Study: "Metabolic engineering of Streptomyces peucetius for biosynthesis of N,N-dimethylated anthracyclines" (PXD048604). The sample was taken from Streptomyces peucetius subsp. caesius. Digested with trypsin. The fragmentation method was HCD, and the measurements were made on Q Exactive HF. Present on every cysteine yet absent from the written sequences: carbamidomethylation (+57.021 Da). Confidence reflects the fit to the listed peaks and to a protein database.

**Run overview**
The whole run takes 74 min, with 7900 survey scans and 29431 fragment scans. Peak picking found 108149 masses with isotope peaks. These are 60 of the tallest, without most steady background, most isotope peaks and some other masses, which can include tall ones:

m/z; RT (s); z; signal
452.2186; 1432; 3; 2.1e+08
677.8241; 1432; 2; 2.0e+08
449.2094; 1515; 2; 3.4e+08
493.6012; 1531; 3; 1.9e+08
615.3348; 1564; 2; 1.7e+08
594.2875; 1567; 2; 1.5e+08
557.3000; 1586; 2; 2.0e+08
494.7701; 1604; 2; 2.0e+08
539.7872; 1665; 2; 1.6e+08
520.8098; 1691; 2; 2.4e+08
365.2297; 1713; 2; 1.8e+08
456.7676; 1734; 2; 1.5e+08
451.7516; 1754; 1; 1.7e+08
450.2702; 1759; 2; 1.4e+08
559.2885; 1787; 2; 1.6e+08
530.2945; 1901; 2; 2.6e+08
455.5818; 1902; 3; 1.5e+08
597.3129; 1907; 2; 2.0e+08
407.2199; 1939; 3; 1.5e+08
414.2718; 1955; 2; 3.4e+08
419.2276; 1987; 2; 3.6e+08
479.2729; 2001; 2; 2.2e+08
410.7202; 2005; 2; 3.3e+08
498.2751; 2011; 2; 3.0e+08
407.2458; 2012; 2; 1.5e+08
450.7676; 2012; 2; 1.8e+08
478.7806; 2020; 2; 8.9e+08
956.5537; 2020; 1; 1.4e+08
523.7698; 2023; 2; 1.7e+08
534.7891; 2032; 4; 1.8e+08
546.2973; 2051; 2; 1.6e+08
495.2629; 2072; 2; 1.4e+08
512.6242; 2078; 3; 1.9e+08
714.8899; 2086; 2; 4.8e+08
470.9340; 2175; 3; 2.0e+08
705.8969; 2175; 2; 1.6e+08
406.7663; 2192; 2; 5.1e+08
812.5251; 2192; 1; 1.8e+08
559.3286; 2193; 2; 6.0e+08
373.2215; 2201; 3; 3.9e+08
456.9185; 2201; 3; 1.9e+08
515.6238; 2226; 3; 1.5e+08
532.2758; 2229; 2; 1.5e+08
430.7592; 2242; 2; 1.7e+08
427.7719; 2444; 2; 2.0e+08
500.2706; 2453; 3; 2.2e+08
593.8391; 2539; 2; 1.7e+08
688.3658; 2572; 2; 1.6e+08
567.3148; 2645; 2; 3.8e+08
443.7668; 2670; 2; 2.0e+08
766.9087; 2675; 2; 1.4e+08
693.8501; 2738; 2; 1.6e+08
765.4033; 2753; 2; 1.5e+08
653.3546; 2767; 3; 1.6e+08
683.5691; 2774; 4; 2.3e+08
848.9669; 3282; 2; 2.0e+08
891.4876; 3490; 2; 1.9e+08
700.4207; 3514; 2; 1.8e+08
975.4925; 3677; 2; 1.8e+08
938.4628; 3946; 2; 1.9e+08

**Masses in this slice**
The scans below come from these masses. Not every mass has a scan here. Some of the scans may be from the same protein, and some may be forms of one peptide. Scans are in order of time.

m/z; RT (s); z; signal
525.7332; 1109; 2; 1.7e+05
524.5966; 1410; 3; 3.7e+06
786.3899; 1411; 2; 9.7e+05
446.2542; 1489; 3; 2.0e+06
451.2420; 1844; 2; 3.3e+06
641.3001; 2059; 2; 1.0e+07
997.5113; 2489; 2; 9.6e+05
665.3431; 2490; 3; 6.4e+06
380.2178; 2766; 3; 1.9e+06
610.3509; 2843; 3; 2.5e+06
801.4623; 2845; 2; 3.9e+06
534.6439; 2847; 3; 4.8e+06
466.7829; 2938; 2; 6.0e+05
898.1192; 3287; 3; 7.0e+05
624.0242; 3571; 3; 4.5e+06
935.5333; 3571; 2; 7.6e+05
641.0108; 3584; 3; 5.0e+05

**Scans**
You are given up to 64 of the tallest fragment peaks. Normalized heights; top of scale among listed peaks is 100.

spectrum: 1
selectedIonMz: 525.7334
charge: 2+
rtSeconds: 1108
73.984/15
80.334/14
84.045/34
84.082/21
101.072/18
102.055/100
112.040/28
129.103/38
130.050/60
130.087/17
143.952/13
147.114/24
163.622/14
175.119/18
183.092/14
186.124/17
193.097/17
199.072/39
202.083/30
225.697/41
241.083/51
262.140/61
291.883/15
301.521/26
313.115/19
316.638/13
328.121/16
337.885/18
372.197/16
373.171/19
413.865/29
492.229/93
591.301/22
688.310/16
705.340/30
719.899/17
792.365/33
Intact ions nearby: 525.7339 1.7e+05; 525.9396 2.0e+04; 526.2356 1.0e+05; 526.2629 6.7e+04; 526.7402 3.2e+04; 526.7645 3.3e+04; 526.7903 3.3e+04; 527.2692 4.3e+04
Likeliest peptide: [Acetyl]-SESNVTEDK
Estimated probability: 99%
Fragment annotation: E-H2O immonium = 84.05, K-NH3 immonium = 84.08, a1+ = 102.06, y1-H2O+ = 129.10, b1+ = 130.05, y1-NH3+ = 130.09, y1+ = 147.11, internal SN = 202.08, b2-H2O+ = 241.08, y2+ = 262.14, y3-H2O+ = 373.17, y4+ = 492.23, y5+ = 591.30, y6-NH3+ = 688.31, y6+ = 705.34, y7+ = 792.37

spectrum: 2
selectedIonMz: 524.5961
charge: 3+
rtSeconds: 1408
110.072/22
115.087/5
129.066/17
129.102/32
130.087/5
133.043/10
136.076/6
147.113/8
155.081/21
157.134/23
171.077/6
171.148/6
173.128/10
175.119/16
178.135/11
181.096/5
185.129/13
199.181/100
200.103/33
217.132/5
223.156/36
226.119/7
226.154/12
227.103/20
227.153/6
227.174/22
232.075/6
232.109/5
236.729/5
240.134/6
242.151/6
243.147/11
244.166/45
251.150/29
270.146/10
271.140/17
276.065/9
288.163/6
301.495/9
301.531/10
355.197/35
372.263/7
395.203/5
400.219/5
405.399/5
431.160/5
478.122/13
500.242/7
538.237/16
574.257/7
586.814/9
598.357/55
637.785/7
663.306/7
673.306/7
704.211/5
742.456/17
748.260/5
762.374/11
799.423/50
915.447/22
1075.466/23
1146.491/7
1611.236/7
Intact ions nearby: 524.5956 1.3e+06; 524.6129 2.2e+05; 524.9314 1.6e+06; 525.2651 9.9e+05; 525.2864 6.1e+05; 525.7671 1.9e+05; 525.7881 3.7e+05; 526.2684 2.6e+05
Likeliest peptide: LIAGAACDSDPEKPK
Estimated probability: 99%
Fragment annotation: y1-H2O+ = 129.10, y1-NH3+ = 130.09, C(cam) immonium = 133.04, y1+ = 147.11, a2+ = 199.18, internal AGA = 200.10, y2-H2O+ = 226.15, b2+ = 227.17, y4-H2O++ = 242.15, y2+ = 244.17, internal AGAA = 271.14, internal PEK = 355.20, y3+ = 372.26, internal CDSD = 478.12, y9++ = 538.24, y5+ = 598.36, y12++ = 637.79, y13++ = 673.31, y8+ = 915.45, y9+ = 1075.47, y10+ = 1146.49

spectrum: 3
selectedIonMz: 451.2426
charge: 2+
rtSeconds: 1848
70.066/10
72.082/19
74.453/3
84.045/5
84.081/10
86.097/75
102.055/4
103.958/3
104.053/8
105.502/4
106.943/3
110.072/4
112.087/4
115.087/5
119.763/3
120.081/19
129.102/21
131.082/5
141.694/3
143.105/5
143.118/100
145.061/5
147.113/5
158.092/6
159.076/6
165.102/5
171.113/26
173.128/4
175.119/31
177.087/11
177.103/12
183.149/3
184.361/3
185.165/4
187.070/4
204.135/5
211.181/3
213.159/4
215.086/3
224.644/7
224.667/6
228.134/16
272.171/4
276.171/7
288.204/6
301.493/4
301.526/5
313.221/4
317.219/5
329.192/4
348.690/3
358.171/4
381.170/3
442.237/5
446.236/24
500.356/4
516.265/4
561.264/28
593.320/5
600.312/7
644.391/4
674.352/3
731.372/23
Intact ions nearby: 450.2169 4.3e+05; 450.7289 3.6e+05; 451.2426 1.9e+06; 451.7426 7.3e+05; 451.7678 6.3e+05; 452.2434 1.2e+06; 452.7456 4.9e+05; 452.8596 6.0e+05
Likeliest peptide: GLGLDAAER
Estimated probability: 99%
Fragment annotation: E-H2O immonium = 84.05, L/I immonium = 86.10, E immonium = 102.06, R-NH3 immonium = 112.09, a2+ = 143.12, y1-NH3+ = 158.09, internal DA-CO = 159.08, b2+ = 171.11, y1+ = 175.12, internal DA = 187.07, b3+ = 228.13, y3-NH3+ = 358.17, parent-H2O++ = 442.24, y4+ = 446.24, y5+ = 561.26, y6+ = 674.35, y7+ = 731.37

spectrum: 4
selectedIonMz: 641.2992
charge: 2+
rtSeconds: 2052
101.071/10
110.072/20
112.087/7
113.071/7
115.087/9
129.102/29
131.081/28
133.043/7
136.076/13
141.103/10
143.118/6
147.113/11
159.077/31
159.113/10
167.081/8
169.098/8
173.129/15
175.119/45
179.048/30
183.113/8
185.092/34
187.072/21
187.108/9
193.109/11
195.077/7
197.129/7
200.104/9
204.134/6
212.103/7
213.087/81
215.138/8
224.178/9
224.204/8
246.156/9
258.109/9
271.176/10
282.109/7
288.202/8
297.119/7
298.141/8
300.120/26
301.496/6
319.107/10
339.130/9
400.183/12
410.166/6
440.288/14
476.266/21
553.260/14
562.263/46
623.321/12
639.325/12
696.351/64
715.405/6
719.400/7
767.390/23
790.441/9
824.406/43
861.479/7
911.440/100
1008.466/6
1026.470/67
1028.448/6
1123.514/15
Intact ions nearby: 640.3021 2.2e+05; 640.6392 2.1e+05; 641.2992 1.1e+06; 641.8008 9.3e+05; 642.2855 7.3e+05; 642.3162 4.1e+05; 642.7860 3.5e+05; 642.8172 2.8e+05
Likeliest peptide: SAPDSGAGYGMLR
Estimated probability: 99%
Fragment annotation: R-NH3 immonium = 112.09, a2+ = 131.08, Y immonium = 136.08, internal AP-CO = 141.10, b2+ = 159.08, internal AP = 169.10, y1+ = 175.12, internal PD-CO = 185.09, internal PD = 213.09, y2-NH3+ = 271.18, internal PDS-H2O = 282.11, y2+ = 288.20, internal PDS = 300.12, y4+ = 476.27, y11-H2O++ = 553.26, y11++ = 562.26, y5+ = 639.33, y6+ = 696.35, y7+ = 767.39, y8+ = 824.41, y9+ = 911.44, y10-H2O+ = 1008.47, y10+ = 1026.47, y11+ = 1123.51

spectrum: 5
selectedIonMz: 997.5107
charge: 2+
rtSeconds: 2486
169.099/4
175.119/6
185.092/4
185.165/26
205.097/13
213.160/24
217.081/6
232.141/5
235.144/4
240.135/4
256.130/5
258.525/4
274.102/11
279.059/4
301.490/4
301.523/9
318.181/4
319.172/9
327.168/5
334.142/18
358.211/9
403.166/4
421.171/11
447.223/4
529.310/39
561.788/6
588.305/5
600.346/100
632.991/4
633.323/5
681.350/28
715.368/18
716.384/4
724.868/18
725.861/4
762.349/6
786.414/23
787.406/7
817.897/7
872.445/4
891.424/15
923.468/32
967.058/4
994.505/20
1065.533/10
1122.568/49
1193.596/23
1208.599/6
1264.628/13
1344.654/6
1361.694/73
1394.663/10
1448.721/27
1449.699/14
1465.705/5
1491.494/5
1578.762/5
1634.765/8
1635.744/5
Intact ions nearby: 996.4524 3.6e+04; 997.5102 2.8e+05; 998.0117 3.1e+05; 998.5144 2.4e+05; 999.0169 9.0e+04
Likeliest peptide: LVFGESPAAGAAHADAPLSGR
Estimated probability: 99%
Fragment annotation: internal PA = 169.10, y1+ = 175.12, internal SP = 185.09, a2+ = 185.17, internal FG = 205.10, b2+ = 213.16, internal ES = 217.08, y2+ = 232.14, internal PAA = 240.14, internal SPA = 256.13, internal GES = 274.10, y3+ = 319.17, internal SPAA = 327.17, internal FGE = 334.14, internal FGES = 421.17, y5+ = 529.31, y12++ = 561.79, y13-H2O++ = 588.31, y6+ = 600.35, b6+ = 633.32, y15++ = 681.35, y7+ = 715.37, y16++ = 724.87, y8+ = 786.41, y18++ = 817.90, b9+ = 872.45, y19++ = 891.42, y9+ = 923.47, y10+ = 994.51, y11+ = 1065.53, y12+ = 1122.57, y13+ = 1193.60, b13+ = 1208.60, y14+ = 1264.63, y15-NH3+ = 1344.65, y15+ = 1361.69, b15+ = 1394.66, y16+ = 1448.72, b16+ = 1465.71, y18+ = 1634.77

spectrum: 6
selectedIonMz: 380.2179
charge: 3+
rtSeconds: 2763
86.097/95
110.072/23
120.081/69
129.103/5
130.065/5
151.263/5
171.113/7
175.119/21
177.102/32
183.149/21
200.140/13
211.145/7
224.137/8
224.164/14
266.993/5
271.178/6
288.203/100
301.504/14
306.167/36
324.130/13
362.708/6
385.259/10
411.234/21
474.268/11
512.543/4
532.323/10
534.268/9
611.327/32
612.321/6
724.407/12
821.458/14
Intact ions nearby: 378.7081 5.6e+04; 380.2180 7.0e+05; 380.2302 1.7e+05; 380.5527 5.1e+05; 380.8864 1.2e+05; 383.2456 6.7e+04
Likeliest peptide: LGFPLHADLR
Estimated probability: 99%
Fragment annotation: L/I immonium = 86.10, H immonium = 110.07, F immonium = 120.08, b2+ = 171.11, y1+ = 175.12, internal PL-CO = 183.15, internal PL = 211.15, y2-NH3+ = 271.18, y2+ = 288.20, y5++ = 306.17, internal HAD = 324.13, y6++ = 362.71, y7++ = 411.23, y4+ = 474.27, internal PLHAD = 534.27, y5+ = 611.33, y6+ = 724.41, y7+ = 821.46

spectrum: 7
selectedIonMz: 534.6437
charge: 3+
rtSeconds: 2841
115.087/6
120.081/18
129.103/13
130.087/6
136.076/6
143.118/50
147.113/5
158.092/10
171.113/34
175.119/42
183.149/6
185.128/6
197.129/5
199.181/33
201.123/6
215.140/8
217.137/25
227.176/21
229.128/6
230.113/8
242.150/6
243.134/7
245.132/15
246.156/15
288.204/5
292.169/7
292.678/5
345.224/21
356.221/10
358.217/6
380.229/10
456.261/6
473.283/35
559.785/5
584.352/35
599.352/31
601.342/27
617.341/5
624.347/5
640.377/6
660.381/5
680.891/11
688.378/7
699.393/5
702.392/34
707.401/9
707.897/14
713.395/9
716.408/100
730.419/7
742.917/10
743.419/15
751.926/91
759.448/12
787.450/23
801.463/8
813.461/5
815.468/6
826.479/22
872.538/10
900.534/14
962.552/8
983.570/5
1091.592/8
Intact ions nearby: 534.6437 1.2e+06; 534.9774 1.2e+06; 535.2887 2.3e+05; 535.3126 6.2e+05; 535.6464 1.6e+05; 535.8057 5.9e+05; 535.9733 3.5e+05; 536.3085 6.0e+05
Likeliest peptide: VAALREFLTQQVAR
Estimated probability: 99%
Fragment annotation: F immonium = 120.08, a2+ = 143.12, y1-NH3+ = 158.09, b2+ = 171.11, y1+ = 175.12, internal AL = 185.13, internal LT-H2O = 197.13, internal LT = 215.14, y2-NH3+ = 229.13, internal TQ = 230.11, b3+ = 242.15, y2+ = 246.16, y3+ = 345.22, y4-NH3+ = 456.26, y4+ = 473.28, y5+ = 601.34, y10++ = 624.35, b6+ = 640.38, y11++ = 680.89, y6+ = 702.39, y12-H2O++ = 707.40, y12-NH3++ = 707.90, y12++ = 716.41, y13-H2O++ = 742.92, y13-NH3++ = 743.42, y13++ = 751.93, a7+ = 759.45, b7+ = 787.45, parent++ = 801.46, y7+ = 815.47, a8+ = 872.54, b8+ = 900.53, y8+ = 962.55, b9-H2O+ = 983.57, y9+ = 1091.59

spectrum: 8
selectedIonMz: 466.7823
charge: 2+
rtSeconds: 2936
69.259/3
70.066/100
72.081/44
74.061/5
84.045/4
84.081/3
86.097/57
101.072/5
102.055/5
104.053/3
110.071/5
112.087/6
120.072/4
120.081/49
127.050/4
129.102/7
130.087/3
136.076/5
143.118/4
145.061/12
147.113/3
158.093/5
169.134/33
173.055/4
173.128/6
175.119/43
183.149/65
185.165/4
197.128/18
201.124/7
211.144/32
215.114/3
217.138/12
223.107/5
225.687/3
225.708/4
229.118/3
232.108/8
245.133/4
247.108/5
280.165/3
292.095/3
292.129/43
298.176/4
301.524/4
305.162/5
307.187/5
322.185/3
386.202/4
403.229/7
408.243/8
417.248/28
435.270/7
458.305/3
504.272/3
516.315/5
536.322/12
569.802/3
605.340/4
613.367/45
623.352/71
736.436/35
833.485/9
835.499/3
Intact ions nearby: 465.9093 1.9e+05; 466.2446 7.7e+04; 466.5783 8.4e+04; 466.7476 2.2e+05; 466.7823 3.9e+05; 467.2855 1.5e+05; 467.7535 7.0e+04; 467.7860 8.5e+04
Likeliest peptide: VPLSTIFR
Estimated probability: 99%
Fragment annotation: P immonium = 70.07, V immonium = 72.08, T immonium = 74.06, L/I immonium = 86.10, R-NH3 immonium = 112.09, F immonium = 120.08, y1-NH3+ = 158.09, a2+ = 169.13, internal LS-CO = 173.13, y1+ = 175.12, internal PL-CO = 183.15, b2+ = 197.13, internal LS = 201.12, internal PL = 211.14, internal PLS-H2O = 280.17, internal PLS = 298.18, y2-NH3+ = 305.16, y2+ = 322.19, y7-H2O++ = 408.24, y7++ = 417.25, y3+ = 435.27, y4+ = 536.32, y5-H2O+ = 605.34, y5+ = 623.35, y6+ = 736.44, y7+ = 833.49

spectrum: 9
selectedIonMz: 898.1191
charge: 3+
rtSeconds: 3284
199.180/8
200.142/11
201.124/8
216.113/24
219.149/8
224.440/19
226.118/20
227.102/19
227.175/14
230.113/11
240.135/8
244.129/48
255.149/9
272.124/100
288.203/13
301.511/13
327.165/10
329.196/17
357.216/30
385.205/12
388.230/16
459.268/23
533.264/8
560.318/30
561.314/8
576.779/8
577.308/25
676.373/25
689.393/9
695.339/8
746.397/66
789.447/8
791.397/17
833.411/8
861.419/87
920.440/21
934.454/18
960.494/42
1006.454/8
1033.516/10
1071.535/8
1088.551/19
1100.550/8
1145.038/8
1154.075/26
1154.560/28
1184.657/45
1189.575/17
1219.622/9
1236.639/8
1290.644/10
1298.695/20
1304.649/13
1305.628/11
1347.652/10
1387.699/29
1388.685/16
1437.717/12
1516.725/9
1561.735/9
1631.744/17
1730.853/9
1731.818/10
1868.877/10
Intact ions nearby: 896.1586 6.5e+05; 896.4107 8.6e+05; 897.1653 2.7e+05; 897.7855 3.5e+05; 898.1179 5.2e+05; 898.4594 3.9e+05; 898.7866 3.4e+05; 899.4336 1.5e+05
Likeliest peptide: N[Deamidated]GVLPQTLHVDEPTTQVDWTAGGVR via the M+1 peak
Estimated probability: 90%
Fragment annotation: internal PQ = 226.12, internal EP = 227.10, internal QT = 230.11, a3+ = 244.13, b3+ = 272.12, internal PQT = 327.17, a4+ = 357.22, b4+ = 385.21, y4+ = 388.23, y5+ = 459.27, y6+ = 560.32, internal PQTLH = 577.31, y7+ = 746.40, y8+ = 861.42, y17++ = 934.45, y9+ = 960.49, y10-NH3+ = 1071.54, y10+ = 1088.55, y21++ = 1154.08, y11+ = 1189.58, y12+ = 1290.64, b12+ = 1304.65, y13+ = 1387.70, y14+ = 1516.73, y15+ = 1631.74, y16+ = 1730.85

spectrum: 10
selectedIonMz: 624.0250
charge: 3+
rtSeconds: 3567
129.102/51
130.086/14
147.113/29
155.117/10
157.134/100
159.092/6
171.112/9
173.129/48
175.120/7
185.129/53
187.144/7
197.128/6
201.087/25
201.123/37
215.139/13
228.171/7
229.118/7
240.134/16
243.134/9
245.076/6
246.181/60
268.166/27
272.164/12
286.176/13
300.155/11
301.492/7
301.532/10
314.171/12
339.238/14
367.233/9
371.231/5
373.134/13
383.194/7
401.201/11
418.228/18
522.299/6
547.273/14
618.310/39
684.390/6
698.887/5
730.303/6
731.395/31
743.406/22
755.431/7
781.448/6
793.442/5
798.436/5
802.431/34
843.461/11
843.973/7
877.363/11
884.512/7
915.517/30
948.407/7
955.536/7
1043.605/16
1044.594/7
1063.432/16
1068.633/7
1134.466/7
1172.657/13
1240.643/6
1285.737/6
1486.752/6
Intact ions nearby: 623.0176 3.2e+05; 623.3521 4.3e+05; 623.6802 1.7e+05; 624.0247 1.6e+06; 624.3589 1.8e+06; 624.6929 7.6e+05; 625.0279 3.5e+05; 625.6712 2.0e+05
Likeliest peptide: ALTVAELEKLAIAEGDVK
Estimated probability: 99%
Fragment annotation: y1-H2O+ = 129.10, y1-NH3+ = 130.09, y1+ = 147.11, a2+ = 157.13, internal VA = 171.11, internal TV-CO = 173.13, b2+ = 185.13, internal LT-CO = 187.14, internal LT-H2O = 197.13, internal AE = 201.09, internal TV = 201.12, internal LT = 215.14, y2-H2O+ = 228.17, internal EL = 243.13, y2+ = 246.18, b3-H2O+ = 268.17, b3+ = 286.18, internal VAE = 300.16, internal AEL = 314.17, b4-H2O+ = 367.23, internal LEK = 371.23, internal AEGD = 373.13, y4-NH3+ = 401.20, y4+ = 418.23, y5+ = 547.27, y6+ = 618.31, y13-H2O++ = 698.89, y7+ = 731.40, y14++ = 743.41, b15++ = 755.43, y8+ = 802.43, y16++ = 843.46, y9+ = 915.52, b9+ = 955.54, y10+ = 1043.61, b10+ = 1068.63, y11+ = 1172.66, y12+ = 1285.74

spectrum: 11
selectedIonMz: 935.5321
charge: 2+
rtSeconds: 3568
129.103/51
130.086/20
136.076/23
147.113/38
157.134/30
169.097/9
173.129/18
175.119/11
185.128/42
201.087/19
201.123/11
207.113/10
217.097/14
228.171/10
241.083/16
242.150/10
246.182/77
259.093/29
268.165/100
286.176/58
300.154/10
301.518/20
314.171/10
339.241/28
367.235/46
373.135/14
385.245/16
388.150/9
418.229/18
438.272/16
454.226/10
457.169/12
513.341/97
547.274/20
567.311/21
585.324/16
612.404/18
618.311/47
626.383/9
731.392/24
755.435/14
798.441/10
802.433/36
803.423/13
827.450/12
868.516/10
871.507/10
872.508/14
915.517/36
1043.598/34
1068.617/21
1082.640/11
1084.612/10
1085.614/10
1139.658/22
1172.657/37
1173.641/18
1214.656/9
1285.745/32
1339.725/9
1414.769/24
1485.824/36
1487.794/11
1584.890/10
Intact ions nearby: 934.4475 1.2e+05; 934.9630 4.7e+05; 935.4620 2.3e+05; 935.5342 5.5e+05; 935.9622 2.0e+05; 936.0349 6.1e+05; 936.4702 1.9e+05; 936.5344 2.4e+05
The same neutral mass as scan 10, at another charge and at about the same time. The peaks in common include that scan's y5+, y6+, y7+, y8+, y9+, y10+, y11+ and y12+.
Likeliest peptide: ALTVAELEKLAIAEGDVK
Estimated probability: 99%
Fragment annotation: y1-H2O+ = 129.10, y1-NH3+ = 130.09, y1+ = 147.11, a2+ = 157.13, internal TV-CO = 173.13, b2+ = 185.13, internal AE = 201.09, internal TV = 201.12, y2-H2O+ = 228.17, y2+ = 246.18, b3-H2O+ = 268.17, b3+ = 286.18, internal VAE = 300.15, internal AEL = 314.17, b4-H2O+ = 367.24, internal AEGD = 373.14, b4+ = 385.25, y4+ = 418.23, b5-H2O+ = 438.27, y5+ = 547.27, b6-H2O+ = 567.31, b6+ = 585.32, y6+ = 618.31, y7+ = 731.39, b15++ = 755.44, y8+ = 802.43, b8+ = 827.45, y9+ = 915.52, y10+ = 1043.60, b10+ = 1068.62, b11+ = 1139.66, y11+ = 1172.66, y12+ = 1285.75, y13+ = 1414.77, y14+ = 1485.82, y15+ = 1584.89

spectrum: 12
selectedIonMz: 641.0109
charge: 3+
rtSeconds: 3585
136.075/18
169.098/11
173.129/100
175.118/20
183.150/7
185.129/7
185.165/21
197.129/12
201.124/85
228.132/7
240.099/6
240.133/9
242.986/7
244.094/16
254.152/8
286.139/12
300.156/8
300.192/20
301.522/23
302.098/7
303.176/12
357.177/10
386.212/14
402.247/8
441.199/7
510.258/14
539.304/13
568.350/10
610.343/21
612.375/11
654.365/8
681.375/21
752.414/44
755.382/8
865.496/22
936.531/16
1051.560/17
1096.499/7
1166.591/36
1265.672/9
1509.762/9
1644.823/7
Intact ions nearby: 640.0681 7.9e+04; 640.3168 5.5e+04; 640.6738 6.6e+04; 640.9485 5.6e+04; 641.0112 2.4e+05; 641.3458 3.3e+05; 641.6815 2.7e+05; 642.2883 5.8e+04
Likeliest peptide: TVVIGDAVDDALAAAHVGAR
Estimated probability: 99%
Fragment annotation: a2+ = 173.13, y1+ = 175.12, internal AL = 185.13, b2+ = 201.12, internal VGA = 228.13, internal GDA = 244.09, internal IGD = 286.14, internal DAL = 300.16, b3+ = 300.19, internal DDA = 302.10, y3+ = 303.18, internal IGDA = 357.18, y4+ = 402.25, y5+ = 539.30, y6+ = 610.34, y7+ = 681.38, y8+ = 752.41, y9+ = 865.50, y10+ = 936.53, y11+ = 1051.56, y12+ = 1166.59, y13+ = 1265.67

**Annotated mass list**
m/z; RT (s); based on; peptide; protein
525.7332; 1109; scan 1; [Acetyl]-SESNVTEDK; -
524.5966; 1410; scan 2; LIAGAACDSDPEKPK; -
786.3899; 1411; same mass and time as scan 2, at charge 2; LIAGAACDSDPEKPK; -
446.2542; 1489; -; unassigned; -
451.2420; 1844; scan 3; GLGLDAAER; -
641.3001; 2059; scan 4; SAPDSGAGYGMLR; -
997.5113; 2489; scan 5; LVFGESPAAGAAHADAPLSGR; -
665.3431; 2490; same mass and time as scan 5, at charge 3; LVFGESPAAGAAHADAPLSGR; -
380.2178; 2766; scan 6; LGFPLHADLR; -
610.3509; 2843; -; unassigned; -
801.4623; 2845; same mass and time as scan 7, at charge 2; VAALREFLTQQVAR; -
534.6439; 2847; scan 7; VAALREFLTQQVAR; -
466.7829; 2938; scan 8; VPLSTIFR; -
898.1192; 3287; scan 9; N[Deamidated]GVLPQTLHVDEPTTQVDWTAGGVR via the M+1 peak; -
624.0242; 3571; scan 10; ALTVAELEKLAIAEGDVK; -
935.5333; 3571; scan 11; ALTVAELEKLAIAEGDVK; -
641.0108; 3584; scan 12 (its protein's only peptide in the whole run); TVVIGDAVDDALAAAHVGAR; Haloacid dehalogenase-like hydrolase (A0ABY6I8W7) (rests on one peptide)